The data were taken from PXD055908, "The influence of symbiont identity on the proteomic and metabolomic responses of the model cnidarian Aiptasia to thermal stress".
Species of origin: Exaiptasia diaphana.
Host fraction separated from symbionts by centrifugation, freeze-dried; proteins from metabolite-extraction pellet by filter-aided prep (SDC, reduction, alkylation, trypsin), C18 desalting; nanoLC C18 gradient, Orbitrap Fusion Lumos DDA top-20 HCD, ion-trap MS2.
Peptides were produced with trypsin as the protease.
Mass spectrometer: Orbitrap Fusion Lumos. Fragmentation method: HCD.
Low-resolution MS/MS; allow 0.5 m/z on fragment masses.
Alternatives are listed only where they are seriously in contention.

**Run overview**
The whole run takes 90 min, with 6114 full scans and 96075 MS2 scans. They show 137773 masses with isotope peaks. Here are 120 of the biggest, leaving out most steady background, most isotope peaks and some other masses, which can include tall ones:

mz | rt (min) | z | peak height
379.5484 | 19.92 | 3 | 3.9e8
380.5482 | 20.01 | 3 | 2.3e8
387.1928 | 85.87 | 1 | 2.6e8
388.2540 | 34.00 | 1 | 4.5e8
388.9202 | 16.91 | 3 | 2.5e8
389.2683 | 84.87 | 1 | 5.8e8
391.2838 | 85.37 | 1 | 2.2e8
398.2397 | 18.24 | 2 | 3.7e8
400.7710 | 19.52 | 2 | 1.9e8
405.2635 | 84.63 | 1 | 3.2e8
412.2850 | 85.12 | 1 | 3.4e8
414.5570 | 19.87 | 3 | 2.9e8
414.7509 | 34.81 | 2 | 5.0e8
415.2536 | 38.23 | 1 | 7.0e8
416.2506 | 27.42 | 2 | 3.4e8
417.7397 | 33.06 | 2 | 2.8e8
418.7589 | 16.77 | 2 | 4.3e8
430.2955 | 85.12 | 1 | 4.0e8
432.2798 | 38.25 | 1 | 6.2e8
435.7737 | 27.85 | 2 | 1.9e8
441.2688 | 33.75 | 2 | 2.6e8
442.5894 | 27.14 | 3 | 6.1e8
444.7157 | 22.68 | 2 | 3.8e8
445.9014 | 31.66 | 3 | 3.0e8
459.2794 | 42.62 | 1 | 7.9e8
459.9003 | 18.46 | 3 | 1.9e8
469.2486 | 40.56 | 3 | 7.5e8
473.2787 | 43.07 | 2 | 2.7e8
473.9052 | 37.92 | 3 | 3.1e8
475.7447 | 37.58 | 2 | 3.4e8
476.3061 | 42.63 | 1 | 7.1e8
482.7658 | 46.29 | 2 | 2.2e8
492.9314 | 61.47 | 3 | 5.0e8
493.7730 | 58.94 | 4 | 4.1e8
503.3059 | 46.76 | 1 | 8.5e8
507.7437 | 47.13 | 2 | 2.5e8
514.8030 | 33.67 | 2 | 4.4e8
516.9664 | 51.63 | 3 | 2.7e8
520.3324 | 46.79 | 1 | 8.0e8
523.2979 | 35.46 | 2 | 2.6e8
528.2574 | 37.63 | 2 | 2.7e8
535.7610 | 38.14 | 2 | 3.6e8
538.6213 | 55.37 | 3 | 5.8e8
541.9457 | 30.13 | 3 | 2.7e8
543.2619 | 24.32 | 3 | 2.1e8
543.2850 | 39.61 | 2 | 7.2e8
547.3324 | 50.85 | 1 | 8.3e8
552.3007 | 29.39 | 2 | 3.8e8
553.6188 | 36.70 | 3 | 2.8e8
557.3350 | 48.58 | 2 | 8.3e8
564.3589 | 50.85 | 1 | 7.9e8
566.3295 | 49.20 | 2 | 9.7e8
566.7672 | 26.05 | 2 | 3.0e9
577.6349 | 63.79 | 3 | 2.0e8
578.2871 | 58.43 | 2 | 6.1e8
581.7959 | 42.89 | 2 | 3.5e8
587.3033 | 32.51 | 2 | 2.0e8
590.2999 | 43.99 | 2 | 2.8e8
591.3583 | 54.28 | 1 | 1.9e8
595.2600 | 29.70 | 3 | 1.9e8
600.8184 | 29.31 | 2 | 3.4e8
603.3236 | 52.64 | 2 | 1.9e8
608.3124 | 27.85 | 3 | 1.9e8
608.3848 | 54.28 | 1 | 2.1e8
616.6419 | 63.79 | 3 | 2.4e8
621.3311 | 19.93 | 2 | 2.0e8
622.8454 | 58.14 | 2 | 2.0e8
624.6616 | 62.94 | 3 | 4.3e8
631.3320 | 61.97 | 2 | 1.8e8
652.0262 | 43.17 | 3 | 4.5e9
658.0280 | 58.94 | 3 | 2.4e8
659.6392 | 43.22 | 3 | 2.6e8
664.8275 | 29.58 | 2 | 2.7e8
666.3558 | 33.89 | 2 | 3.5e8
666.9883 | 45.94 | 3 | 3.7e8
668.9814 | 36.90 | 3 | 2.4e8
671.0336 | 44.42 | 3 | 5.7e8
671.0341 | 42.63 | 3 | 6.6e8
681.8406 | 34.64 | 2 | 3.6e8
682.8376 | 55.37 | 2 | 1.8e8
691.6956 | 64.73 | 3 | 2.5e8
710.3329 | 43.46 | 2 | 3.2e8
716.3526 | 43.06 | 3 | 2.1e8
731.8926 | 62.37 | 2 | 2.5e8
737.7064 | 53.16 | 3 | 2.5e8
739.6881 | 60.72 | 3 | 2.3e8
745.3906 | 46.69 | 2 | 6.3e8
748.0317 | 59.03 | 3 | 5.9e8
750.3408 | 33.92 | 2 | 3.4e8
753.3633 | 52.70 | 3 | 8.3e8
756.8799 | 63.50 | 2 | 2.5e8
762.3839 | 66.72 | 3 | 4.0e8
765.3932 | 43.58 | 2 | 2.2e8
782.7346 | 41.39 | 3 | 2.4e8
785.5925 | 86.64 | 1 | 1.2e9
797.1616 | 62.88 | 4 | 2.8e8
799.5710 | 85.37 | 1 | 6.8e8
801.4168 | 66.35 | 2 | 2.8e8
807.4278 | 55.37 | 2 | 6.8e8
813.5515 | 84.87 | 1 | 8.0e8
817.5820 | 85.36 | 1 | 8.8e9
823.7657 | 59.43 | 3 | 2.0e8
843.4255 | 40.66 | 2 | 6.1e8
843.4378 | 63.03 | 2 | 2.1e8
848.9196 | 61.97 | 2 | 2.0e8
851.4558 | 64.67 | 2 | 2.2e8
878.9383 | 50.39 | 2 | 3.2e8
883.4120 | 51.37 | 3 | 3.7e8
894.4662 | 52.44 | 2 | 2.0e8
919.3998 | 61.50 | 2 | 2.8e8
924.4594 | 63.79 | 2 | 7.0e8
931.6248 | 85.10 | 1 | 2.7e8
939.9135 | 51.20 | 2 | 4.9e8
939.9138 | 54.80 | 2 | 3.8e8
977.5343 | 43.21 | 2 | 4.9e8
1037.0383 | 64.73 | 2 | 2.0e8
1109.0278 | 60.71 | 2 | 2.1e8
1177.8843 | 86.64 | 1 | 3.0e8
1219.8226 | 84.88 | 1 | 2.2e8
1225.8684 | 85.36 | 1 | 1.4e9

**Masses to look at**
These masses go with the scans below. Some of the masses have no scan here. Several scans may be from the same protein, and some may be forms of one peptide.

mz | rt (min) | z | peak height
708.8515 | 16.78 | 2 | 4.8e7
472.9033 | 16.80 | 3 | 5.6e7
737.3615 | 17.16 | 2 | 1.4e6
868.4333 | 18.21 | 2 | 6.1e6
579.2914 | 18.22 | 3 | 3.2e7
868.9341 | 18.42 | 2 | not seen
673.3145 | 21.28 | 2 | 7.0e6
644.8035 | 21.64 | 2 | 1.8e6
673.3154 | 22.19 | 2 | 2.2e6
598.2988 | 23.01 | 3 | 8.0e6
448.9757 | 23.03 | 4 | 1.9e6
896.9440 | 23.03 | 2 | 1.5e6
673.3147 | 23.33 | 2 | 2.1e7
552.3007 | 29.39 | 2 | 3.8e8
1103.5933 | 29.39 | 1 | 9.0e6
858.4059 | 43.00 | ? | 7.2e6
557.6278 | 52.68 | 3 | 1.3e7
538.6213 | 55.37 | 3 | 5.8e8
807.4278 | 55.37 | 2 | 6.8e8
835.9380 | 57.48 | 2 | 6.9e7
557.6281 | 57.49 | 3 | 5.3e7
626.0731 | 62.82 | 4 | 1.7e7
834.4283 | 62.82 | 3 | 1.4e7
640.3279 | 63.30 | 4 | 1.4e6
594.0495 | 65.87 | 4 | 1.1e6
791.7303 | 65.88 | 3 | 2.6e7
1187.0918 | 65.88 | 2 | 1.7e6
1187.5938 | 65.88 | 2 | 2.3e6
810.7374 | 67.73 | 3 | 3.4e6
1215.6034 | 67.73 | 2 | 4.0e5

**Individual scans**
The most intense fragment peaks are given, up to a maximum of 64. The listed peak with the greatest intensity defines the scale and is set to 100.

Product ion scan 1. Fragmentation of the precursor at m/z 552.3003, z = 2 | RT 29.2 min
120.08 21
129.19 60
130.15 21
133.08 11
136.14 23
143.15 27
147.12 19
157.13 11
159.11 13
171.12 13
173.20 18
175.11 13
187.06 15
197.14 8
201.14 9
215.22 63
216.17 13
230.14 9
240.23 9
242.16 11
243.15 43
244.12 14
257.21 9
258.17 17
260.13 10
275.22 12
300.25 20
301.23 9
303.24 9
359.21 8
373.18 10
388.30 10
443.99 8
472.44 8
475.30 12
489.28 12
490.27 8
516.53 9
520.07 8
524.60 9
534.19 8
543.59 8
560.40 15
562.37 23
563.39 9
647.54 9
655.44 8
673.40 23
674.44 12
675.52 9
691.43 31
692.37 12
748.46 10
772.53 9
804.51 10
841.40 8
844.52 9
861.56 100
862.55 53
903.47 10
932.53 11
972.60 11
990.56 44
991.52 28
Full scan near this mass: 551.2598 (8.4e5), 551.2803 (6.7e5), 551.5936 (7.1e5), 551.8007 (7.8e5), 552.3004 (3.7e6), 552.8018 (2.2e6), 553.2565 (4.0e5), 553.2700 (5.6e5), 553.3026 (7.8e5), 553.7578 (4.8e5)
Sequence: IEGLESSLQK [0.99]
Peak annotations: y1 +K at 147.12, y2 +Q at 275.22, y3 +L at 388.30, y4 +S at 475.30, y5 +S at 562.37, y6 +E at 691.43, y7 +L at 804.51, y8 +G at 861.56, y9 +E at 990.56, b2 +IE at 243.15, b3 +G at 300.25, y1-H2O at 129.19, y2-H2O at 257.21, y2-NH3 at 258.17, y6-H2O at 673.40, y8-NH3 at 844.52, a2 at 215.22, precursor-H2O 2+ at 543.59, y5 M+1 at 563.39, y6-H2O M+1 at 674.44, y6 M+1 at 692.37, y8 M+1 at 862.55, y9 M+1 at 991.52

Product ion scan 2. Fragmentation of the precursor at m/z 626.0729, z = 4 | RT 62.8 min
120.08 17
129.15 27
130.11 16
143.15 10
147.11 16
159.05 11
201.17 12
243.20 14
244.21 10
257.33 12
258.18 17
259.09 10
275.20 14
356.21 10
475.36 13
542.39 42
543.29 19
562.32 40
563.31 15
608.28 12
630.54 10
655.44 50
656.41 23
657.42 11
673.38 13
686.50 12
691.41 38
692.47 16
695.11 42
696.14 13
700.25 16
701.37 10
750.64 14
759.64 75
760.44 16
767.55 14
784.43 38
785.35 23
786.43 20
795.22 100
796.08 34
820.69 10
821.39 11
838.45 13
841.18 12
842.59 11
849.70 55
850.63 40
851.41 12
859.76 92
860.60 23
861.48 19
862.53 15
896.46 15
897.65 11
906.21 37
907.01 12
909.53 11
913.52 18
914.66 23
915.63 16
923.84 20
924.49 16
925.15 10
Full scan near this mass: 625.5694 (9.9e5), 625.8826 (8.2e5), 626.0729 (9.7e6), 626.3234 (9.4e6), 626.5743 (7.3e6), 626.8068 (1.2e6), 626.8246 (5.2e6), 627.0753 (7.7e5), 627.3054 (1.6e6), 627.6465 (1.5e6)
Relative to scan 1, this peptide measures about 1397.68 Da heavier. Recurring here: scan 1's y1, y2, y4, y5, y6 and y8.
Sequence: KVQGELEEAEERIEGLESSLQK [0.99]
Peak annotations: y1 +K at 147.11, y2 +Q at 275.20, y4 +SL at 475.36, y5 +S at 562.32, y6 +E at 691.41, y8 +GL at 861.48, y11 2+ +RIE at 630.54, y12 2+ +E at 695.11, y13 2+ +E at 759.64, y14 2+ +A at 795.22, y15 2+ +E at 859.76, b3 +KVQ at 356.21, b5 +GE at 542.39, b6 +L at 655.44, b7 +E at 784.43, b8 +E at 913.52, b15 2+ at 849.70, b16 2+ +L at 906.21, y1-H2O at 129.15, y2-NH3 at 258.18, y6-H2O at 673.38, b8-NH3 at 896.46, b5 M+1 at 543.29, y5 M+1 at 563.31, b6 M+1 at 656.41, y6 M+1 at 692.47, b7 M+1 at 785.35, b8-NH3 M+1 at 897.65

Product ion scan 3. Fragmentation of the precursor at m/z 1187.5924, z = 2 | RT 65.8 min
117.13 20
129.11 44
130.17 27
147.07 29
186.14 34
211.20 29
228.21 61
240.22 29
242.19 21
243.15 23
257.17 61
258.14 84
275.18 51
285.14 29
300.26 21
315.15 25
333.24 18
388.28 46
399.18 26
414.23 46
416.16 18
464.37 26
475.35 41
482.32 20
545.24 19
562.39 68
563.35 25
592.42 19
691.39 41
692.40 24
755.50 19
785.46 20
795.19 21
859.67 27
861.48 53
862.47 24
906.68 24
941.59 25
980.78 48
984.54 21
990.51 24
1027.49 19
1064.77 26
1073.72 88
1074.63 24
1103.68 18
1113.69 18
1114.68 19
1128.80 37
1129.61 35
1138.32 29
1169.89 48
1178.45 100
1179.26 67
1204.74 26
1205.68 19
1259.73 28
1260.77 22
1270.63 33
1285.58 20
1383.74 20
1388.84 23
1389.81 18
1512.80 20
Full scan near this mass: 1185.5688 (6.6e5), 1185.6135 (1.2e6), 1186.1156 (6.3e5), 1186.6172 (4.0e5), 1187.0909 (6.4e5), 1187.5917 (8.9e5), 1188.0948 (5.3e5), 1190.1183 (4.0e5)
Sequence: VQGELEEAEERIEGLESSLQK as its M+1 isotope [0.99]
Peak annotations: y1 +K at 147.07, y2 +Q at 275.18, y3 +L at 388.28, y4 +S at 475.35, y5 +S at 562.39, y6 +E at 691.39, y8 +GL at 861.48, y9 +E at 990.51, y10 +I at 1103.68, y11 +R at 1259.73, y12 +E at 1388.84, y14 2+ +AE at 795.19, y15 2+ +E at 859.67, y17 2+ +LE at 980.78, y19 2+ +GE at 1073.72, b2 +VQ at 228.21, b3 +G at 285.14, b4 +E at 414.23, b7 +LEE at 785.46, b11 at 1270.63, b12 +I at 1383.74, b13 +E at 1512.80, b16 2+ +GLE at 906.68, y1-H2O at 129.11, y2-NH3 at 258.14, y5-NH3 at 545.24, b2-NH3 at 211.20, a3 at 257.17, precursor-H2O 2+ at 1178.45, y5 M+1 at 563.35, y6 M+1 at 692.40, y8 M+1 at 862.47, y11 M+1 at 1260.77, y12 M+1 at 1389.81

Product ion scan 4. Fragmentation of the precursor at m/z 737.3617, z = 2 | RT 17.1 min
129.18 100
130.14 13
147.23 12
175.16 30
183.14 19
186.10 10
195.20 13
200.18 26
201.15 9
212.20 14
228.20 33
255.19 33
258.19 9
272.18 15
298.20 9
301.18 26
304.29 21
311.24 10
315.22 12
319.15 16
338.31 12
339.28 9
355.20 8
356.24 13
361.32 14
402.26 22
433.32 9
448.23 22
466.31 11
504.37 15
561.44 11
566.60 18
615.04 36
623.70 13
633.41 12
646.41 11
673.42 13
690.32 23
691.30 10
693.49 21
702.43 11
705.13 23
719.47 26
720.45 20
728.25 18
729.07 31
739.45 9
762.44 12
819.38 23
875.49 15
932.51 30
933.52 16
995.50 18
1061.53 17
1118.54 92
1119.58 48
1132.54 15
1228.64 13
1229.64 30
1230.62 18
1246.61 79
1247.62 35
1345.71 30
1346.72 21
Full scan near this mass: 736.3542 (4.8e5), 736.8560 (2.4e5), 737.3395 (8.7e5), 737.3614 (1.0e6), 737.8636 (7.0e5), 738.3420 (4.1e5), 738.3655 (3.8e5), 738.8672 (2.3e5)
Sequence: KVQGELEE(+57.02)AEER [0.30]; alternatively KVQGELE(+57.02)EAEER [0.20]; alternatively KVQGE(+57.02)LEEAEER [0.10]; alternatively another sequence or form [0.40]
Positional isomers that this scan does not fully resolve.
Peak annotations (first sequence): y1 +R at 175.16, y2 +E at 304.29, y3 +E at 433.32, y4 +A at 504.37, y5 +E(+57.02) at 690.32, y6 +E at 819.38, y7 +L at 932.51, y8 +E at 1061.53, y9 +G at 1118.54, y10 +Q at 1246.61, y11 +V at 1345.71, b2 +KV at 228.20, b3 +Q at 356.24, y10-H2O 2+ at 615.04, b3-H2O at 338.31, a2 at 200.18, y11 2+ or y5-NH3 at 673.42, y5 M+1 at 691.30, y7 M+1 at 933.52, y9 M+1 at 1119.58, y10 M+1 at 1247.62, y11 M+1 at 1346.72

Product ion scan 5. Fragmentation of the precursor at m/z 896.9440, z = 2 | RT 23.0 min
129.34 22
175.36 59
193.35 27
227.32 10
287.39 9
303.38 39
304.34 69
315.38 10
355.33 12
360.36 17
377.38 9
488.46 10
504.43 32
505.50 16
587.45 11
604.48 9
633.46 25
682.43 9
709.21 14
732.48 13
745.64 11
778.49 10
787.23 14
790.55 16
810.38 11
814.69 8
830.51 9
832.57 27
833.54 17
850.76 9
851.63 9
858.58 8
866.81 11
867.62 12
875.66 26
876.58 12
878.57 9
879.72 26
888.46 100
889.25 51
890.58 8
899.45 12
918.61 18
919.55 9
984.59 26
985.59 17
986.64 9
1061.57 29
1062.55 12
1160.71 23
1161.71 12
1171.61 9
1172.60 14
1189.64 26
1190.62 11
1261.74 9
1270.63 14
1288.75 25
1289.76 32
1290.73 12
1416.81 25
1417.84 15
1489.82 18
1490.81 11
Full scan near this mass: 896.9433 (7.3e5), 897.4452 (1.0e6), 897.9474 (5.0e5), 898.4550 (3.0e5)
Sequence: (+57.02)-YRKVQGELEEAEER [0.85]; alternatively another sequence or form [0.15]
Peak annotations: y1 +R at 175.36, y2 +E at 304.34, y4 +AE at 504.43, y5 +E at 633.46, y7 +LE at 875.66, y9 +GE at 1061.57, y10 +Q at 1189.64, y11 +V at 1288.75, y12 +K at 1416.81, y12 2+ at 709.21, y13 2+ +R at 787.23, b2 +(+57.02)-YR at 377.38, b4 +KV at 604.48, b5 +Q at 732.48, b7 +GE at 918.61, b9 +LE at 1160.71, b10 +E at 1289.76, b12 +AE at 1489.82, b12 2+ at 745.64, y10-H2O at 1171.61, y10-NH3 at 1172.60, b2-NH3 at 360.36, b3-NH3 at 488.46, b4-NH3 at 587.45, a1 at 193.35, a7 at 890.58, a10 at 1261.74, y7 M+1 at 876.58, b7 M+1 at 919.55, y9 M+1 at 1062.55, b9 M+1 at 1161.71, y10 M+1 at 1190.62, b10 M+1 at 1290.73, y12 M+1 at 1417.84, b12 M+1 at 1490.81

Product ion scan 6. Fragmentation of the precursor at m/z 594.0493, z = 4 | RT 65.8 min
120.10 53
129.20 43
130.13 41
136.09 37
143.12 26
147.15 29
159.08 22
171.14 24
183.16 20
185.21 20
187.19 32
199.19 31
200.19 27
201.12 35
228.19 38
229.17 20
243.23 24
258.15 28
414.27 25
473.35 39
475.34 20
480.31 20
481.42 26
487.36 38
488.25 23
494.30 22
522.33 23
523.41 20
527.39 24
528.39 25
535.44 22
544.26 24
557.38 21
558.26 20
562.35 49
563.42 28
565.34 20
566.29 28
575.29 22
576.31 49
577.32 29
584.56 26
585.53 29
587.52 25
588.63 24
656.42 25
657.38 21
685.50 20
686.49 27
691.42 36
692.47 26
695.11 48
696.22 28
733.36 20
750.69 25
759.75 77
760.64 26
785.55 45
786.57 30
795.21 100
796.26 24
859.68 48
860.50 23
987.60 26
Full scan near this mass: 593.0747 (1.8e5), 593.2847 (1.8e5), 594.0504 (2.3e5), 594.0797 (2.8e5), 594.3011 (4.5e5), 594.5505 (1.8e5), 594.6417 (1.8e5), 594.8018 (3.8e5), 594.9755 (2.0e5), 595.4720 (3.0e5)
Relative to scan 2, the neutral mass is about 128.09 Da lighter. The peaks in common include scan 2's y1, y4, y5, y6, y12 2+, y13 2+, y14 2+ and y15 2+. Moved by the same mass, divided by the ion's charge: scan 2's b3 to 228.19 (b2 here), b5 to 414.27 (b4 here), b6 to 527.39 (b5 here), b7 to 656.42 (b6 here), b15 2+ to 785.55 (b14 2+ here).
Sequence: VQGELEEAEERIEGLESSLQK [0.99]
Peak annotations: y1 +K at 147.15, y4 +SLQ at 475.34, y5 +S at 562.35, y6 +E at 691.42, y12 2+ at 695.11, y13 2+ +E at 759.75, y14 2+ +A at 795.21, y15 2+ +E at 859.68, b2 +VQ at 228.19, b4 +GE at 414.27, b5 +L at 527.39, b6 +E at 656.42, b14 2+ at 785.55, y1-H2O at 129.20, y2-NH3 at 258.15

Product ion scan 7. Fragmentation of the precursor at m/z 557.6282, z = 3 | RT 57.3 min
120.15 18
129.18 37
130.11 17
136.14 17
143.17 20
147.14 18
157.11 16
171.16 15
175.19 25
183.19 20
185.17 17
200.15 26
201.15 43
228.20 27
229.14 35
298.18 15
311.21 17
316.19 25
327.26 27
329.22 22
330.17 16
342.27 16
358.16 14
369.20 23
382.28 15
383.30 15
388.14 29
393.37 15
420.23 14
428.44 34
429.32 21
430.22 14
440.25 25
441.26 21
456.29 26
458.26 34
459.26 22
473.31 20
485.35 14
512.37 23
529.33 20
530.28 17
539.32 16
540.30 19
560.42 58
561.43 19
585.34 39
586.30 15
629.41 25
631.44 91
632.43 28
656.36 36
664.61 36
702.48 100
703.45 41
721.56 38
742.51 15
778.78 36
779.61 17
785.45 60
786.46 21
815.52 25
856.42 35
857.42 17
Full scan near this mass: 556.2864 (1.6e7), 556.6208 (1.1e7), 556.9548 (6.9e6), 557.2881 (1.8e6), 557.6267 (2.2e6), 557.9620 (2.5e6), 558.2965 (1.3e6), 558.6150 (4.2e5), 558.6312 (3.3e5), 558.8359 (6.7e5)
Sequence: (+57.02)-VAVEEAEALAASNLAR [0.75]; alternatively another sequence or form [0.25]
Peak annotations: y1 +R at 175.19, y4 +NLA at 473.31, y5 +S at 560.42, y6 +A at 631.44, y7 +A at 702.48, y8 +L at 815.52, b1 +(+57.02)-V at 157.11, b2 +A at 228.20, b3 +V at 327.26, b4 +E at 456.29, b5 +E at 585.34, b6 +A at 656.36, b7 +E at 785.45, b8 +A at 856.42, b9 2+ +L at 485.35, y3-NH3 at 342.27, a1 at 129.18, a2 at 200.15, y5 M+1 at 561.43, b5 M+1 at 586.30, y6 M+1 at 632.43, y7 M+1 at 703.45, b7 M+1 at 786.46, b8 M+1 at 857.42

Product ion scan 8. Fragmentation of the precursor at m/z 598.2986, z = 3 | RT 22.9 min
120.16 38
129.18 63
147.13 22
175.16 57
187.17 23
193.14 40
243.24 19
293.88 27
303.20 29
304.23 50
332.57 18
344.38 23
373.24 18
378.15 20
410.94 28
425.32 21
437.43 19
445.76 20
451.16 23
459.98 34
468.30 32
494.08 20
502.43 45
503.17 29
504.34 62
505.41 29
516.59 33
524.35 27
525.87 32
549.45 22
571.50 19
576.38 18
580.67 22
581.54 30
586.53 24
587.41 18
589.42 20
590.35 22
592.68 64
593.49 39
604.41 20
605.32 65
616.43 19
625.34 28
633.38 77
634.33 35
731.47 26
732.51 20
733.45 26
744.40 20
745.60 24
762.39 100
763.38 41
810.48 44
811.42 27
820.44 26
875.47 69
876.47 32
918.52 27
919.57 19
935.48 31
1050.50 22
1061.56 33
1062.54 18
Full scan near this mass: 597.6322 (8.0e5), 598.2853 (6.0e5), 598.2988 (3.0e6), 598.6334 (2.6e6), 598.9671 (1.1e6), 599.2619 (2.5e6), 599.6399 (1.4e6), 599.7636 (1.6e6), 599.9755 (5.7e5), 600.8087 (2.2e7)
Sequence: (+57.02)-YRKVQGELEEAEER [0.50]; alternatively YRK(+57.02)VQGELEEAEER [0.10]; alternatively another sequence or form [0.40]
Positional isomers that this scan does not fully resolve.
Peak annotations (first sequence): y1 +R at 175.16, y2 +E at 304.23, y4 +AE at 504.34, y5 +E at 633.38, y6 +E at 762.39, y7 +L at 875.47, y8 2+ +E at 503.17, y9 +G at 1061.56, b4 at 604.41, b7 +QGE at 918.52, b7 2+ at 459.98, b8 2+ +L at 516.59, b12 2+ at 745.60, y6-H2O at 744.40, a1 at 193.14, a4 at 576.38, precursor-H2O 3+ at 592.68, y5 M+1 at 634.33, y6 M+1 at 763.38, y7 M+1 at 876.47, b7 M+1 at 919.57, y9 M+1 at 1062.54

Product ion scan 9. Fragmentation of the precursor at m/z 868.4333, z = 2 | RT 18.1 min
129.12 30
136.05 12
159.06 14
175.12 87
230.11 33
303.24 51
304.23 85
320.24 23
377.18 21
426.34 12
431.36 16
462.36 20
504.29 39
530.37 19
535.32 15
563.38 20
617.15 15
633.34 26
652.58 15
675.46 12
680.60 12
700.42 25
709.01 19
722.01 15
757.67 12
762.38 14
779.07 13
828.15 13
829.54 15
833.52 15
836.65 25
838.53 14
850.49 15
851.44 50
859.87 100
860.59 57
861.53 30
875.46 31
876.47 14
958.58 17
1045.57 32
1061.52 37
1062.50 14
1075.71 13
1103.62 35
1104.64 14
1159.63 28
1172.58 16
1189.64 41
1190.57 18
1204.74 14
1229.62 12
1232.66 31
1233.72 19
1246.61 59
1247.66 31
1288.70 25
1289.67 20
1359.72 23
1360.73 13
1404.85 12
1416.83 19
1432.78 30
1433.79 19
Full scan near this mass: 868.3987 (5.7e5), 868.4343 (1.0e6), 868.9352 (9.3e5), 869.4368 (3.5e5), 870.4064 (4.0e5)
Compared with scan 5, this peptide measures about 57.02 Da lighter. Recurring here: scan 5's y4, y5, y7, y9, y10, y11, y12 and y12 2+. Moved by the same mass: that scan's b2 to 320.24, b5 to 675.46, b7 to 861.53, b9 to 1103.62, b10 to 1232.66.
Sequence: YRKVQGELEEAEER [0.99]
Peak annotations: y1 +R at 175.12, y2 +E at 304.23, y4 +AE at 504.29, y5 +E at 633.34, y6 +E at 762.38, y7 +L at 875.46, y9 +GE at 1061.52, y10 +Q at 1189.64, y11 +V at 1288.70, y12 +K at 1416.83, y12 2+ at 709.01, b2 +YR at 320.24, b5 +KVQ at 675.46, b7 +GE at 861.53, b9 +LE at 1103.62, b10 +E at 1232.66, b11 2+ +A at 652.58, b12 +E at 1432.78, y10-NH3 at 1172.58, b2-NH3 at 303.24, b4-NH3 at 530.37, a7 at 833.52, b3-NH3 or b7 2+ at 431.36, precursor-H2O 2+ at 859.87, y7 M+1 at 876.47, y9 M+1 at 1062.50, b9 M+1 at 1104.64, y10 M+1 at 1190.57, b10 M+1 at 1233.72, y11 M+1 at 1289.67, b12 M+1 at 1433.79

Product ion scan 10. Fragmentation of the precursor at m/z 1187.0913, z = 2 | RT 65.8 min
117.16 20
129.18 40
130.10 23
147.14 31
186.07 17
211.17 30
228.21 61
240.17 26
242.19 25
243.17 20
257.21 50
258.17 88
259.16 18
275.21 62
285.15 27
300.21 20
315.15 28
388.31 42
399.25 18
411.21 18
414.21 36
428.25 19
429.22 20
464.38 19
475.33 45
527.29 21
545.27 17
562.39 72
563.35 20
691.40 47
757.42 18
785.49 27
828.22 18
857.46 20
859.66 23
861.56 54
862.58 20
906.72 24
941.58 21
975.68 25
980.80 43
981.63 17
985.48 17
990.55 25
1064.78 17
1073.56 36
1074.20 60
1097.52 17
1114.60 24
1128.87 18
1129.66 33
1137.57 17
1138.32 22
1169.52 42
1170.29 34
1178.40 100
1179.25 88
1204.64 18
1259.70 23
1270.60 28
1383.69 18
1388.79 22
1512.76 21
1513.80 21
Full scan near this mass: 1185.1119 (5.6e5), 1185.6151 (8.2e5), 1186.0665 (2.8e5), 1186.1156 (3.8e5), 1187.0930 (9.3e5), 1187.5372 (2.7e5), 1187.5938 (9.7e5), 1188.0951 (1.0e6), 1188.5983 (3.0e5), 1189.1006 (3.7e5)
Same neutral mass as scan 6, in a different charge state and at about the same time. Shared peaks include that scan's b2, b4, b5, y1, y4, y5, y6 and y15 2+.
Sequence: VQGELEEAEERIEGLESSLQK [0.99]
Peak annotations: y1 +K at 147.14, y2 +Q at 275.21, y3 +L at 388.31, y4 +S at 475.33, y5 +S at 562.39, y6 +E at 691.40, y8 +GL at 861.56, y9 +E at 990.55, y11 +RI at 1259.70, y12 +E at 1388.79, y15 2+ +EAE at 859.66, y17 2+ +LE at 980.80, y19 2+ +GE at 1073.56, y20 2+ +Q at 1137.57, b2 +VQ at 228.21, b3 +G at 285.15, b4 +E at 414.21, b5 +L at 527.29, b7 +EE at 785.49, b9 +AE at 985.48, b10 +E at 1114.60, b11 +R at 1270.60, b12 +I at 1383.69, b13 +E at 1512.76, b16 2+ +GLE at 906.72, y1-H2O at 129.18, y2-NH3 at 258.17, y5-NH3 at 545.27, b2-NH3 at 211.17, b10-NH3 at 1097.52, a3 at 257.21, a7 at 757.42, precursor-H2O 2+ at 1178.40, y5 M+1 at 563.35, y8 M+1 at 862.58, b13 M+1 at 1513.80

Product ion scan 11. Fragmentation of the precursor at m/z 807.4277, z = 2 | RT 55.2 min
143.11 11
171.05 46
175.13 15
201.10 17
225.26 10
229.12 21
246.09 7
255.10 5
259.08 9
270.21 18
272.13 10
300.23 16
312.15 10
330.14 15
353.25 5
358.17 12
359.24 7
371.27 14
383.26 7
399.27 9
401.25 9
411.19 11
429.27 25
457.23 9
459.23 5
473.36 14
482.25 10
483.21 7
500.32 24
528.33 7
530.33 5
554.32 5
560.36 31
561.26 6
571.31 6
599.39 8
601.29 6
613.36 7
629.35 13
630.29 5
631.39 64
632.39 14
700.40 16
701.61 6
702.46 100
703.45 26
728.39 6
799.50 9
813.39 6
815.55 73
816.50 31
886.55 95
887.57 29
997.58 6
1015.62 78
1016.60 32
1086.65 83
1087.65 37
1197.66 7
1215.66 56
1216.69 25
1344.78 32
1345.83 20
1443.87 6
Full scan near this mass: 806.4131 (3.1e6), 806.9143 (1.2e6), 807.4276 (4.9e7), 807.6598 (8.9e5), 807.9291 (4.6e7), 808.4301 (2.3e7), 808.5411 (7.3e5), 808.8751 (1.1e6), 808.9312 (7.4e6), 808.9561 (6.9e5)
Sequence: VAVEEAEALAASNLAR [0.99]
Peak annotations: y1 +R at 175.13, y2 +A at 246.09, y3 +L at 359.24, y4 +N at 473.36, y5 +S at 560.36, y6 +A at 631.39, y7 +A at 702.46, y8 +L at 815.55, y9 +A at 886.55, y10 +E at 1015.62, y11 +A at 1086.65, y12 +E at 1215.66, y13 +E at 1344.78, y14 +V at 1443.87, b2 +VA at 171.05, b3 +V at 270.21, b4 +E at 399.27, b5 +E at 528.33, b6 +A at 599.39, b7 +E at 728.39, b8 +A at 799.50, y2-NH3 at 229.12, y6-H2O at 613.36, y10-H2O at 997.58, y12-H2O at 1197.66, a2 at 143.11, a4 at 371.27, a5 at 500.32, a6 at 571.31, a7 at 700.40, y5 M+1 at 561.26, y6 M+1 at 632.39, y7 M+1 at 703.45, y8 M+1 at 816.50, y9 M+1 at 887.57, y10 M+1 at 1016.60, y11 M+1 at 1087.65, y12 M+1 at 1216.69, y13 M+1 at 1345.83

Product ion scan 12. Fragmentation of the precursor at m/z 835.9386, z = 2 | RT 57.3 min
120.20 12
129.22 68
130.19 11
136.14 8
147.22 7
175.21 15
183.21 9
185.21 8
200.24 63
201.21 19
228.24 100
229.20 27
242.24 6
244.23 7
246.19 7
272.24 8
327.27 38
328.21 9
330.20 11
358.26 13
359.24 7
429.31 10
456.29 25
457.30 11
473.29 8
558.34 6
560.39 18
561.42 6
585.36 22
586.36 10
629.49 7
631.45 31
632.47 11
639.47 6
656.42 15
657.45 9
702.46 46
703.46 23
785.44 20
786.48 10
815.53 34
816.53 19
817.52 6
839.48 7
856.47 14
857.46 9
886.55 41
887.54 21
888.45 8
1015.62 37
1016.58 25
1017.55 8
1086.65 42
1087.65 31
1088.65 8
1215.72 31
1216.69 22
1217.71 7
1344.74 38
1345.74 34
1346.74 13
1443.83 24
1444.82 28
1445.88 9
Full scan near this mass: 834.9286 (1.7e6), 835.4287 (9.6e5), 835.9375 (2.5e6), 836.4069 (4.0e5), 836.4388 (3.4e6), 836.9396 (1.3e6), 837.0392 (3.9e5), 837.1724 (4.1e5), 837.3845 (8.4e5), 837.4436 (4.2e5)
Against scan 11, the neutral mass is about 57.02 Da heavier. The peaks in common include scan 11's y7, y8, y9, y10, y11, y12, y13 and y14. Moved by the same mass: that scan's b2 to 228.24, b3 to 327.27, b4 to 456.29, b5 to 585.36, b6 to 656.42.
Sequence: (+57.02)-VAVEEAEALAASNLAR [0.70]; alternatively another sequence or form [0.30]
Peak annotations: y1 +R at 175.21, y2 +A at 246.19, y4 +NL at 473.29, y5 +S at 560.39, y6 +A at 631.45, y7 +A at 702.46, y8 +L at 815.53, y9 +A at 886.55, y10 +E at 1015.62, y11 +A at 1086.65, y12 +E at 1215.72, y13 +E at 1344.74, y14 +V at 1443.83, b2 +(+57.02)-VA at 228.24, b3 +V at 327.27, b4 +E at 456.29, b5 +E at 585.36, b6 +A at 656.42, b7 +E at 785.44, b8 +A at 856.47, b8-NH3 at 839.48, a1 at 129.22, a2 at 200.24, y5 M+1 at 561.42, b5 M+1 at 586.36, y6 M+1 at 632.47, y7 M+1 at 703.46, b7 M+1 at 786.48, y8 M+1 at 816.53, b8 M+1 at 857.46, y9 M+1 at 887.54, y10 M+1 at 1016.58, y11 M+1 at 1087.65, y12 M+1 at 1216.69, y13 M+1 at 1345.74

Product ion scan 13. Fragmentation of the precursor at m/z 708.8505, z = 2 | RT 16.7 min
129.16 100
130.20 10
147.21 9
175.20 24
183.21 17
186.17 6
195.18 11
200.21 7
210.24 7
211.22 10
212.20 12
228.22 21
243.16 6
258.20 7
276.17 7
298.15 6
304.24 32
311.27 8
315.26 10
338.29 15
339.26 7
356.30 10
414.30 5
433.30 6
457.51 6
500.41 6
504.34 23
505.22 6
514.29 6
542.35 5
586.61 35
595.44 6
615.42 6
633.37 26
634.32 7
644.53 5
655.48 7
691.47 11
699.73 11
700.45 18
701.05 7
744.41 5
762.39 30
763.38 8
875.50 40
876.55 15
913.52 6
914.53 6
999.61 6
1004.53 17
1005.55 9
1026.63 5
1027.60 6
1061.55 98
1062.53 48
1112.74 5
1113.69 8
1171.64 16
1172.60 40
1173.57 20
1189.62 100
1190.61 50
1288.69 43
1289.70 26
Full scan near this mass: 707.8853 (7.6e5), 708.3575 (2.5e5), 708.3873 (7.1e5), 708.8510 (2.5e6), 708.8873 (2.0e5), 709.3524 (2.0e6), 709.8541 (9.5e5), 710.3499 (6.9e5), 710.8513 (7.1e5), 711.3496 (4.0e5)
Against scan 9, this peptide measures about 319.17 Da lighter. Shared peaks include that scan's y2, y4, y5, y6, y7, y9, y10 and y11. Shifted by that mass: that scan's b5 to 356.30 (b3 here), b7 to 542.35 (b5 here), b10 to 913.52 (b8 here), b12 to 1113.69 (b10 here).
Sequence: KVQGELEEAEER [0.99]
Peak annotations: y1 +R at 175.20, y2 +E at 304.24, y3 +E at 433.30, y4 +A at 504.34, y5 +E at 633.37, y6 +E at 762.39, y7 +L at 875.50, y8 +E at 1004.53, y9 +G at 1061.55, y10 +Q at 1189.62, y10 2+ at 595.44, y11 +V at 1288.69, b2 +KV at 228.22, b3 +Q at 356.30, b5 +GE at 542.35, b6 +L at 655.48, b8 +EE at 913.52, b10 +AE at 1113.69, y5-H2O at 615.42, y6-H2O at 744.41, y10-H2O at 1171.64, y10-NH3 at 1172.60, b2-H2O at 210.24, b2-NH3 at 211.22, b3-H2O at 338.29, a2 at 200.21, a5 at 514.29, precursor-H2O 2+ at 699.73, y4 M+1 at 505.22, y5 M+1 at 634.32, y6 M+1 at 763.38, y7 M+1 at 876.55, y8 M+1 at 1005.55, y9 M+1 at 1062.53, y10-NH3 M+1 at 1173.57, y10 M+1 at 1190.61, y11 M+1 at 1289.70

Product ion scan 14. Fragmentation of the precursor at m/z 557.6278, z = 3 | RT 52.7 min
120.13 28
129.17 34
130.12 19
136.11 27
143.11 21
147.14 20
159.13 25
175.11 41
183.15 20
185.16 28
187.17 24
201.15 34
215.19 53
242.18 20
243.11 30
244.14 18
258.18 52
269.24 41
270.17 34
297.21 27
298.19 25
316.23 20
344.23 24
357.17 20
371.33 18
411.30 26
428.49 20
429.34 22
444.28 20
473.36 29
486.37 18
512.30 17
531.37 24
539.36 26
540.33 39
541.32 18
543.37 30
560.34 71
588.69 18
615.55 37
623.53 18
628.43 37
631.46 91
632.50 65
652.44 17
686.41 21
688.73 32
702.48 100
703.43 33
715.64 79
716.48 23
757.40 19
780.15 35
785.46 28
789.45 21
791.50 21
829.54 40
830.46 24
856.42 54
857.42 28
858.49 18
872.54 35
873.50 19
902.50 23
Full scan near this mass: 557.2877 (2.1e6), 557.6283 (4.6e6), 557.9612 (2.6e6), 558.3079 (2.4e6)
Sequence: VAVEEAE(+57.02)ALAASNLAR [0.25]; alternatively VAVEE(+57.02)AEALAASNLAR [0.10]; alternatively VAVE(+57.02)EAEALAASNLAR [0.10]; alternatively (+57.02)-VAVEEAEALAASNLAR [0.05]; alternatively another sequence or form [0.50]
Positional isomers that this scan does not fully resolve.
Peak annotations (first sequence): y1 +R at 175.11, y4 +NLA at 473.36, y5 +S at 560.34, y6 +A at 631.46, y6 2+ at 316.23, y7 +A at 702.48, b7 at 785.46, b8 +A at 856.42, a2 at 143.11, a3 at 242.18, a7 at 757.40, y7 M+1 at 703.43, b8 M+1 at 857.42

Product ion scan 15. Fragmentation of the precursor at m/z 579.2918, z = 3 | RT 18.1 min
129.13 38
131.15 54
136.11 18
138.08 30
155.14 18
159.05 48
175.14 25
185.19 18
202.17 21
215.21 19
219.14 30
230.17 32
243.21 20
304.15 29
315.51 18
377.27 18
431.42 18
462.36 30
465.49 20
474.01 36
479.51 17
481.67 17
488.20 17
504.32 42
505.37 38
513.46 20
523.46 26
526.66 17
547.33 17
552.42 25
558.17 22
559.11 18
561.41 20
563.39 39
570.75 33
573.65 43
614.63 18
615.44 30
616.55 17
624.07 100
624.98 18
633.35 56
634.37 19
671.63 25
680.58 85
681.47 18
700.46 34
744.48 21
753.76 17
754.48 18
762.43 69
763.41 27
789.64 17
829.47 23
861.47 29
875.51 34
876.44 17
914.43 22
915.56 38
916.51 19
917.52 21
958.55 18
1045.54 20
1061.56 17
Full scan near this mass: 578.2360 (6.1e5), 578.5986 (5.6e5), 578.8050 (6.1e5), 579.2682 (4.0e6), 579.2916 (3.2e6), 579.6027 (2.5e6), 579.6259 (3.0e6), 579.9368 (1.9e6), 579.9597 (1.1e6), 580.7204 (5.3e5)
The same neutral mass as scan 9, in a different charge state and at about the same time. Shared peaks include scan 9's b7, y1, y2, y4, y5, y6, y7 and y9.
Sequence: YRKVQGELEEAEER [0.99]
Peak annotations: y1 +R at 175.14, y2 +E at 304.15, y4 +AE at 504.32, y5 +E at 633.35, y6 +E at 762.43, y7 +L at 875.51, y9 +GE at 1061.56, b4 at 547.33, b7 +QGE at 861.47, b7 2+ at 431.42, b9 2+ +LE at 552.42, precursor-H2O 3+ at 573.65, Y immonium at 136.11, y5 M+1 at 634.37, y6 M+1 at 763.41, y7 M+1 at 876.44

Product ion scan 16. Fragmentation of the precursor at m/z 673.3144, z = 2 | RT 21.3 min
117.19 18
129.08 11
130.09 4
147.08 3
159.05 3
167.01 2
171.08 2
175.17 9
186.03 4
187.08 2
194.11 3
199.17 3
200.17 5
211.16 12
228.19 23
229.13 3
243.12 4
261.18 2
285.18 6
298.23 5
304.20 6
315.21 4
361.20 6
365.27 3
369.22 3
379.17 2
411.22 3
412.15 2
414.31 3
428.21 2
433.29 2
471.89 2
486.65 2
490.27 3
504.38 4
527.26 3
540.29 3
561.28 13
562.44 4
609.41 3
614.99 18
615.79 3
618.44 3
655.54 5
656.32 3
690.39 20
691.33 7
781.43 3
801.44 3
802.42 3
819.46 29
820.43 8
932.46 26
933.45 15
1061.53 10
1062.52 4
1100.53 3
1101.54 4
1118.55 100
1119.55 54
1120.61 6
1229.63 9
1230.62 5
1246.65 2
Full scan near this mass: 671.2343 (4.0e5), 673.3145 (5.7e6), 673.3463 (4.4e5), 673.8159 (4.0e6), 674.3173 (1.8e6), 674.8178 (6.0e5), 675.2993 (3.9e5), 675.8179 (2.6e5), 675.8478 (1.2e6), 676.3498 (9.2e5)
Sequence: VQGELEEAEE(+57.02)R [0.35]; alternatively VQGELEEAE(+57.02)ER [0.35]; alternatively another sequence or form [0.30]
Positional isomers that this scan does not fully resolve.
Peak annotations (first sequence): y1 +R at 175.17, y2 +E(+57.02) at 361.20, y3 +E at 490.27, y4 +A at 561.28, y5 +E at 690.39, y6 +E at 819.46, y7 +L at 932.46, y8 +E at 1061.53, y9 +G at 1118.55, y10 +Q at 1246.65, b2 +VQ at 228.19, b3 +G at 285.18, b4 +E at 414.31, b5 +L at 527.26, y6-H2O at 801.44, y9-H2O at 1100.53, y9-NH3 at 1101.54, y10-NH3 at 1229.63, y10-H2O 2+ at 614.99, b2-NH3 at 211.16, a2 at 200.17, y4 M+1 at 562.44, y5 M+1 at 691.33, y6 M+1 at 820.43, y7 M+1 at 933.45, y8 M+1 at 1062.52, y9 M+1 at 1119.55, y10-NH3 M+1 at 1230.62

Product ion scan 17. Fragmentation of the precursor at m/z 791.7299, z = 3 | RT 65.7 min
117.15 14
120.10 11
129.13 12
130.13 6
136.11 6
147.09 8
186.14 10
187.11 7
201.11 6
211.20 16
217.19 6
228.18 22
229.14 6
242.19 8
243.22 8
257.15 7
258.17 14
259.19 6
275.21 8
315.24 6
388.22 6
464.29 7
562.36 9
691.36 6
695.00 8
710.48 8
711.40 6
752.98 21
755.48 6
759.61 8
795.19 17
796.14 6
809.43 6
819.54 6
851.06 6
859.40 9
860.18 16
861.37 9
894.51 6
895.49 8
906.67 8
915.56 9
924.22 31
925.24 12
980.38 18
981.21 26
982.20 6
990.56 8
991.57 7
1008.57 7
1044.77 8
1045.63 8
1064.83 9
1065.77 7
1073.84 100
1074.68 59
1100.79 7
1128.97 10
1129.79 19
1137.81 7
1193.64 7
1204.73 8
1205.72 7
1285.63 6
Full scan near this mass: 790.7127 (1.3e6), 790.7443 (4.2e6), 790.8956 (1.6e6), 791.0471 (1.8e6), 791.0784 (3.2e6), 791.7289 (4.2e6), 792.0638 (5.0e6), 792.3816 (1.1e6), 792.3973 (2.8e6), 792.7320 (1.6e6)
The same neutral mass as scan 10, in a different charge state and at about the same time. The peaks in common include scan 10's y3, y5, y6, y9, y15 2+, y17 2+, y19 2+ and y20 2+.
Sequence: VQGELEEAEERIEGLESSLQK [0.99]
Peak annotations: y1 +K at 147.09, y2 +Q at 275.21, y3 +L at 388.22, y5 +SS at 562.36, y6 +E at 691.36, y9 +EGL at 990.56, y12 2+ +ERI at 695.00, y13 2+ +E at 759.61, y14 2+ +A at 795.19, y15 2+ +E at 859.40, y16 2+ +E at 924.22, y17 2+ +L at 980.38, y19 2+ +GE at 1073.84, y20 2+ +Q at 1137.81, b2 +VQ at 228.18, b16 2+ at 906.67, y1-H2O at 129.13, y2-NH3 at 258.17, y19-H2O 2+ at 1064.83, b2-NH3 at 211.20

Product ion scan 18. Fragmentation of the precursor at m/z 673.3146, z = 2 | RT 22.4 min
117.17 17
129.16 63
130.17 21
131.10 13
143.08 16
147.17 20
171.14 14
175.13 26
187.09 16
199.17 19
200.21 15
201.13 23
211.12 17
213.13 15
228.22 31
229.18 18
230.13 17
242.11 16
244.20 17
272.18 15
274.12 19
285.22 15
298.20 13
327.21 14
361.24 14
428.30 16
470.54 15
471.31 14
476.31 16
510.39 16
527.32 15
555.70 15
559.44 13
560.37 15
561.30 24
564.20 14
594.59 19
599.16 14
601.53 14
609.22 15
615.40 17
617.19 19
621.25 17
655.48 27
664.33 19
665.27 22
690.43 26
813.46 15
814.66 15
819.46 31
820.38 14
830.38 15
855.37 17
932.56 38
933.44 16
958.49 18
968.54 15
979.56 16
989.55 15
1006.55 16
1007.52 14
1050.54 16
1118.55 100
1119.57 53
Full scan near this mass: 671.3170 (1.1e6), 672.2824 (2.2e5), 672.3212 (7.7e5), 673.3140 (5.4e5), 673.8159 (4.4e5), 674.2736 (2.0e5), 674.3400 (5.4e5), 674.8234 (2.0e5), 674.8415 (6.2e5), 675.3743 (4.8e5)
Relative to scan 13, this peptide measures about 71.07 Da lighter. Shared peaks include scan 13's y1. Moved by the same mass: that scan's b3 to 285.22, y10 to 1118.55 (y9 here).
Sequence: VQGELEEAEE(+57.02)R [0.65]; alternatively VQGELEEAE(+57.02)ER [0.10]; alternatively another sequence or form [0.25]
Positional isomers that this scan does not fully resolve.
Peak annotations (first sequence): y1 +R at 175.13, y2 +E(+57.02) at 361.24, y4 +AE at 561.30, y5 +E at 690.43, y6 +E at 819.46, y7 +L at 932.56, y9 +GE at 1118.55, b2 +VQ at 228.22, b3 +G at 285.22, b5 +EL at 527.32, b2-NH3 at 211.12, b5-NH3 at 510.39, b9-NH3 at 968.54, precursor-H2O 2+ at 664.33, y6 M+1 at 820.38, y7 M+1 at 933.44, y9 M+1 at 1119.57

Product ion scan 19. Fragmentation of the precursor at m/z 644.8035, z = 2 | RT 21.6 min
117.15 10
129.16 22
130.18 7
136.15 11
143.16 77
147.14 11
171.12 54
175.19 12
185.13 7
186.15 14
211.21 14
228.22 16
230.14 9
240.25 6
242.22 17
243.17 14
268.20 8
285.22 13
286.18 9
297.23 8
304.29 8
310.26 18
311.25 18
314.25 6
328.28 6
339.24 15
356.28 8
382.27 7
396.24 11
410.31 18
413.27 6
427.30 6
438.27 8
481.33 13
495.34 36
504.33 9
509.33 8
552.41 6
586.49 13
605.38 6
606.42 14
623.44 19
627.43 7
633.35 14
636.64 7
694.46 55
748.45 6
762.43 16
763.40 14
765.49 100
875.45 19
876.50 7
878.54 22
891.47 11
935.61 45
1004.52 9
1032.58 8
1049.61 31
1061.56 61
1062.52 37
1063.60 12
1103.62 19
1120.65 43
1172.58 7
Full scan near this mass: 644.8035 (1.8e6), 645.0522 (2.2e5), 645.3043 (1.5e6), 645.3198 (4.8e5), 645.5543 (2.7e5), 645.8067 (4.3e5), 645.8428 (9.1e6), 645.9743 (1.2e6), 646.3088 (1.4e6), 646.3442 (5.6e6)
Relative to scan 13, this peptide measures about 128.09 Da lighter. Shared peaks include that scan's y1, y2, y4, y5, y6, y7, y8 and y9. Moved by the same mass: that scan's b3 to 228.22 (b2 here).
Sequence: VQGELEEAEER [0.99]
Peak annotations: y1 +R at 175.19, y2 +E at 304.29, y4 +AE at 504.33, y5 +E at 633.35, y6 +E at 762.43, y7 +L at 875.45, y7 2+ at 438.27, y8 +E at 1004.52, y9 +G at 1061.56, b2 +VQ at 228.22, b3 +G at 285.22, y10-NH3 at 1172.58, y10-H2O 2+ at 586.49, b2-NH3 at 211.21, b3-NH3 at 268.20, b4-H2O at 396.24, b5-H2O at 509.33, y7 M+1 at 876.50, y9 M+1 at 1062.52

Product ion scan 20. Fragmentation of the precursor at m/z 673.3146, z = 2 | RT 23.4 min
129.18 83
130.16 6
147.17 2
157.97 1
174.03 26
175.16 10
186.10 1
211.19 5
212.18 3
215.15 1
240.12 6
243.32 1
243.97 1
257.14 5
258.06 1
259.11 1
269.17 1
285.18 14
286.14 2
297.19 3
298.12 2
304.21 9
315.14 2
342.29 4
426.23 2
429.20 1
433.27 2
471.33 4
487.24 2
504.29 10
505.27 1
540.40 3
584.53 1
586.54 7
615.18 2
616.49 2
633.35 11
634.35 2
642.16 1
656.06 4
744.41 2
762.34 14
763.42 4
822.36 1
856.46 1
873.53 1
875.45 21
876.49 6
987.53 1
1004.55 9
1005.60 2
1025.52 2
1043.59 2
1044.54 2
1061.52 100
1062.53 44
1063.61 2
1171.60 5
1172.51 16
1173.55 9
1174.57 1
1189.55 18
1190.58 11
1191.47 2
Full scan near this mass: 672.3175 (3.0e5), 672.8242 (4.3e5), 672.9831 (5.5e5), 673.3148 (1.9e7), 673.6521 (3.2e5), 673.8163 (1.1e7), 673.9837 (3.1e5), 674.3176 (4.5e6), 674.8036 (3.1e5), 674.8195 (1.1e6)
Compared with scan 19, the neutral mass is about 57.02 Da heavier. The peaks in common include scan 19's y1, y2, y4, y5, y6, y7, y8 and y9. Moved by the same mass: that scan's b2 to 285.18, b3 to 342.29.
Sequence: (+57.02)-VQGELEEAEER [0.90]
Peak annotations: y1 +R at 175.16, y2 +E at 304.21, y3 +E at 433.27, y4 +A at 504.29, y5 +E at 633.35, y6 +E at 762.34, y7 +L at 875.45, y8 +E at 1004.55, y9 +G at 1061.52, y10 +Q at 1189.55, b2 +(+57.02)-VQ at 285.18, b3 +G at 342.29, b4 +E at 471.33, y6-H2O at 744.41, y9-H2O at 1043.59, y9-NH3 at 1044.54, y10-NH3 at 1172.51, a1 at 129.18, a2 at 257.14, y4 M+1 at 505.27, y5 M+1 at 634.35, y6 M+1 at 763.42, y7 M+1 at 876.49, y8 M+1 at 1005.60, y9 M+1 at 1062.53, y10-NH3 M+1 at 1173.55, y10 M+1 at 1190.58

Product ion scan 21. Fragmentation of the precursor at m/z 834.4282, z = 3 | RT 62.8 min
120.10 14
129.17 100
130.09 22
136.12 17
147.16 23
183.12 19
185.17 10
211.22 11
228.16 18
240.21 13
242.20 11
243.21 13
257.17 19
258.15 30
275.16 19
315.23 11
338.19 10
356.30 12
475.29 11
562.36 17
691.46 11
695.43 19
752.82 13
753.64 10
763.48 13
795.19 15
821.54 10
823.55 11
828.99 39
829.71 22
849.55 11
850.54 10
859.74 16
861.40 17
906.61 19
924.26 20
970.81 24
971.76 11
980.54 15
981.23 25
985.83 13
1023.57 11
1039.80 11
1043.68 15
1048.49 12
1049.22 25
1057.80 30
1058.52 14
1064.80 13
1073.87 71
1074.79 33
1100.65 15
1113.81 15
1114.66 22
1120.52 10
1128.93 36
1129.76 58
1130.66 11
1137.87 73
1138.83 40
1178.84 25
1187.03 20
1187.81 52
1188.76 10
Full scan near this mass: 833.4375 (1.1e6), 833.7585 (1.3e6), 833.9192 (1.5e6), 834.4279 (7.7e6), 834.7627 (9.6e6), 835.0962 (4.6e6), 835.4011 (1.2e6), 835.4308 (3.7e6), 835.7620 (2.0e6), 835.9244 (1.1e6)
Same neutral mass as scan 2, at another charge and at about the same time. Shared peaks include scan 2's y1, y2, y4, y5, y6, y8, y14 2+ and y15 2+.
Sequence: KVQGELEEAEERIEGLESSLQK [0.99]
Peak annotations: y1 +K at 147.16, y2 +Q at 275.16, y4 +SL at 475.29, y5 +S at 562.36, y6 +E at 691.46, y8 +GL at 861.40, y14 2+ at 795.19, y15 2+ +E at 859.74, y16 2+ +E at 924.26, y17 2+ +L at 980.54, y19 2+ +GE at 1073.87, y20 2+ +Q at 1137.87, y21 2+ +V at 1187.03, b2 +KV at 228.16, b3 +Q at 356.30, b15 2+ at 849.55, b17 2+ +LE at 970.81, b19 2+ +SS at 1057.80, y1-H2O at 129.17, y2-H2O at 257.17, y2-NH3 at 258.15, b2-NH3 at 211.22, b3-H2O at 338.19

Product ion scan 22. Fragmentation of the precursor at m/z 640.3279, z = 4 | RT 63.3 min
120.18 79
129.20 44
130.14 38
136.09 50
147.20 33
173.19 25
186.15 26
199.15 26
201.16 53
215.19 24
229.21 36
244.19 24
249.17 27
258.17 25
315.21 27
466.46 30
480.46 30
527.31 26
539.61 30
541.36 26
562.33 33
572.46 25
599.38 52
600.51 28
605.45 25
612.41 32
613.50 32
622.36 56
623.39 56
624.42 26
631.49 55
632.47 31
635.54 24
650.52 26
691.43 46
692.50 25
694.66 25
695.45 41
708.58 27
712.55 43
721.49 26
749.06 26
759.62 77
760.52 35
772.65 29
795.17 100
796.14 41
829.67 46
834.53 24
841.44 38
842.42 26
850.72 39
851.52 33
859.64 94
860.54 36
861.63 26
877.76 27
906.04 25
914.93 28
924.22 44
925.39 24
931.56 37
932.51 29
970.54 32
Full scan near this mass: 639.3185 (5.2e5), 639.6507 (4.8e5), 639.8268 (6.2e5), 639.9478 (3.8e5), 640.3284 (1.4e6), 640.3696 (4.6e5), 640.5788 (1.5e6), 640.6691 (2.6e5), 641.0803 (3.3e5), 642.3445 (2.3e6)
Sequence: (+57.02)-KVQGELEEAEERIEGLESSLQK [0.50]; alternatively KVQGE(+57.02)LEEAEERIEGLESSLQK [0.10]; alternatively K(+57.02)VQGELEEAEERIEGLESSLQK [0.05]; alternatively another sequence or form [0.35]
Positional isomers that this scan does not fully resolve.
Peak annotations (first sequence): y1 +K at 147.20, y5 at 562.33, y6 +E at 691.43, y13 2+ at 759.62, y14 2+ +A at 795.17, y15 2+ +E at 859.64, y16 2+ +E at 924.22, b1 +(+57.02)-K at 186.15, b5 at 599.38, b6 +L at 712.55, b7 +E at 841.44, b8 +E at 970.54, b11 2+ +AEE at 650.52, y1-H2O at 129.20, y2-NH3 at 258.17, y6 M+1 at 692.50, b7 M+1 at 842.42

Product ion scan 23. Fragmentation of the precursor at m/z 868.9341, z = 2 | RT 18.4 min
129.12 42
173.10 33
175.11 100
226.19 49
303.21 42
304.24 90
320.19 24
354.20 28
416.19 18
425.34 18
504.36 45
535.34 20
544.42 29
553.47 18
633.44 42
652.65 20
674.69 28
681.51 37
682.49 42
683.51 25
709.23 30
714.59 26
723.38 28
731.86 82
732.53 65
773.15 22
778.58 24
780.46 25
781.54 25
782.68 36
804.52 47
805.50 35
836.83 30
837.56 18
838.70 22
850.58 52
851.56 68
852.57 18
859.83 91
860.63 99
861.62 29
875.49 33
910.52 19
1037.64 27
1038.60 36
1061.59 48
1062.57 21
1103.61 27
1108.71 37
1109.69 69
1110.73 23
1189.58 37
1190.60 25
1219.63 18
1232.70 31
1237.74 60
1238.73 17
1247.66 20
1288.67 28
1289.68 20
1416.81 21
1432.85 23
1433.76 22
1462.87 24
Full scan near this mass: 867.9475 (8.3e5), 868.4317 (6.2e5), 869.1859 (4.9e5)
Sequence: YRKVQGELEEAEER as its M+1 isotope [0.99]
Peak annotations: y1 +R at 175.11, y2 +E at 304.24, y4 +AE at 504.36, y5 +E at 633.44, y7 +LE at 875.49, y9 +GE at 1061.59, y10 +Q at 1189.58, y11 +V at 1288.67, y12 +K at 1416.81, y12 2+ at 709.23, b2 +YR at 320.19, b6 at 732.53, b9 +ELE at 1103.61, b10 +E at 1232.70, b11 2+ +A at 652.65, b12 +E at 1432.85, y3-NH3 at 416.19, b2-NH3 at 303.21, b6-H2O at 714.59, precursor-H2O 2+ at 859.83, y9 M+1 at 1062.57, y10 M+1 at 1190.60, y11 M+1 at 1289.68, b12 M+1 at 1433.76

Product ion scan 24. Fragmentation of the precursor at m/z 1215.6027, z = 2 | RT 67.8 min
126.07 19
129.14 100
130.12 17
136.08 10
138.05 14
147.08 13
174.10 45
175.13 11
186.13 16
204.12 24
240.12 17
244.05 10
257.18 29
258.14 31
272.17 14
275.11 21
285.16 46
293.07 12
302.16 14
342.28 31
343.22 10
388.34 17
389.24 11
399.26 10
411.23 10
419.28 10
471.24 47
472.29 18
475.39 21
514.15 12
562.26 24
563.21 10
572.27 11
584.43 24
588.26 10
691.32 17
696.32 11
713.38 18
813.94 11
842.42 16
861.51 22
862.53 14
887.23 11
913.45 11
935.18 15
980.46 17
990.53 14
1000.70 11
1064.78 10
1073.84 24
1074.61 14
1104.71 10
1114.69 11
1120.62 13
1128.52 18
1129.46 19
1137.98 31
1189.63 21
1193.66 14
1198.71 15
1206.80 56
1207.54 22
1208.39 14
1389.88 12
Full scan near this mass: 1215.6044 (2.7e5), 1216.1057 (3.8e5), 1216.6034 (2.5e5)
Against scan 6, this peptide measures about 57.02 Da heavier. The peaks in common include that scan's y1, y4, y5 and y6. Shifted by that mass: that scan's b2 to 285.16, b4 to 471.24, b5 to 584.43, b6 to 713.38.
Sequence: (+57.02)-VQGELEEAEERIEGLESSLQK [0.90]
Peak annotations: y1 +K at 147.08, y2 +Q at 275.11, y3 +L at 388.34, y4 +S at 475.39, y5 +S at 562.26, y6 +E at 691.32, y8 +GL at 861.51, y9 +E at 990.53, y17 2+ at 980.46, y19 2+ +GE at 1073.84, y20 2+ +Q at 1137.98, b2 +(+57.02)-VQ at 285.16, b3 +G at 342.28, b4 +E at 471.24, b5 +L at 584.43, b6 +E at 713.38, b7 +E at 842.42, b8 +A at 913.45, b16 2+ at 935.18, y2-NH3 at 258.14, b6-NH3 at 696.32, a1 at 129.14, a2 or y2-H2O at 257.18, precursor-H2O 2+ at 1206.80, b4 M+1 at 472.29, y5 M+1 at 563.21, y8 M+1 at 862.53

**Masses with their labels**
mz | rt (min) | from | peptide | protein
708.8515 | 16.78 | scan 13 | KVQGELEEAEER | Myosin heavy chain (A0A913XA98)
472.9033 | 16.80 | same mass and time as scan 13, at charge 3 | KVQGELEEAEER | Myosin heavy chain (A0A913XA98)
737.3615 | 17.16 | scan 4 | KVQGELEE(+57.02)AEER (only a guess) | Myosin heavy chain (A0A913XA98), if the peptide is right
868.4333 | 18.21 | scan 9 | YRKVQGELEEAEER | Myosin heavy chain (A0A913XA98)
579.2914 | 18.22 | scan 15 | YRKVQGELEEAEER | Myosin heavy chain (A0A913XA98)
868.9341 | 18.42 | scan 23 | YRKVQGELEEAEER as its M+1 isotope | Myosin heavy chain (A0A913XA98)
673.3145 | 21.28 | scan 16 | VQGELEEAEE(+57.02)R (only a guess) | Myosin heavy chain (A0A913XA98), if the peptide is right
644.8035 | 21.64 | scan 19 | VQGELEEAEER | Myosin heavy chain (A0A913XA98)
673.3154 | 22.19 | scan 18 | VQGELEEAEE(+57.02)R (uncertain) | Myosin heavy chain (A0A913XA98), if the peptide is right
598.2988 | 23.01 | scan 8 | (+57.02)-YRKVQGELEEAEER (only a guess) | Myosin heavy chain (A0A913XA98), if the peptide is right
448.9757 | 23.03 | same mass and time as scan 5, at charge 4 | (+57.02)-YRKVQGELEEAEER | Myosin heavy chain (A0A913XA98)
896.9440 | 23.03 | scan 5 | (+57.02)-YRKVQGELEEAEER | Myosin heavy chain (A0A913XA98)
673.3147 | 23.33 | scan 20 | (+57.02)-VQGELEEAEER | Myosin heavy chain (A0A913XA98)
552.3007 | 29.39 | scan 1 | IEGLESSLQK | Myosin heavy chain (A0A913XA98)
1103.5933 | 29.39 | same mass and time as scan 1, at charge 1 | IEGLESSLQK | Myosin heavy chain (A0A913XA98)
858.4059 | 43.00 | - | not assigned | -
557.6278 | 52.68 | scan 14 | VAVEEAE(+57.02)ALAASNLAR (only a guess) | Myosin heavy chain (A0A913XA98), if the peptide is right
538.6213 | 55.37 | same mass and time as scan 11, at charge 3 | VAVEEAEALAASNLAR | Myosin heavy chain (A0A913XA98)
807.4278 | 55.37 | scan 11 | VAVEEAEALAASNLAR | Myosin heavy chain (A0A913XA98)
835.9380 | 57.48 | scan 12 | (+57.02)-VAVEEAEALAASNLAR (uncertain) | Myosin heavy chain (A0A913XA98), if the peptide is right
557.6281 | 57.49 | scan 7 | (+57.02)-VAVEEAEALAASNLAR (uncertain) | Myosin heavy chain (A0A913XA98), if the peptide is right
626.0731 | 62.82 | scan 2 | KVQGELEEAEERIEGLESSLQK | Myosin heavy chain (A0A913XA98)
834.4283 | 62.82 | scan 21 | KVQGELEEAEERIEGLESSLQK | Myosin heavy chain (A0A913XA98)
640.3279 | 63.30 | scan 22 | (+57.02)-KVQGELEEAEERIEGLESSLQK (only a guess) | Myosin heavy chain (A0A913XA98), if the peptide is right
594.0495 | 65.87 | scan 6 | VQGELEEAEERIEGLESSLQK | Myosin heavy chain (A0A913XA98)
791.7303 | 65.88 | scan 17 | VQGELEEAEERIEGLESSLQK | Myosin heavy chain (A0A913XA98)
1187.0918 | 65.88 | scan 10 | VQGELEEAEERIEGLESSLQK | Myosin heavy chain (A0A913XA98)
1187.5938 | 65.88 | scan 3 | VQGELEEAEERIEGLESSLQK as its M+1 isotope | Myosin heavy chain (A0A913XA98)
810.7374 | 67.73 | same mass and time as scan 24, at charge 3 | (+57.02)-VQGELEEAEERIEGLESSLQK | Myosin heavy chain (A0A913XA98)
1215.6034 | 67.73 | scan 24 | (+57.02)-VQGELEEAEERIEGLESSLQK | Myosin heavy chain (A0A913XA98)

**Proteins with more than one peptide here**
- Scans 1, 2, 3, 5, 6, 9, 10, 11, 13, 15, 17, 19, 20, 21, 23 and 24: 7 peptides of Myosin heavy chain (A0A913XA98). These scans cover residues 1866-1905 of its 1944 residues. Scans 4, 7, 8, 12, 14, 16, 18 and 22 may belong here too.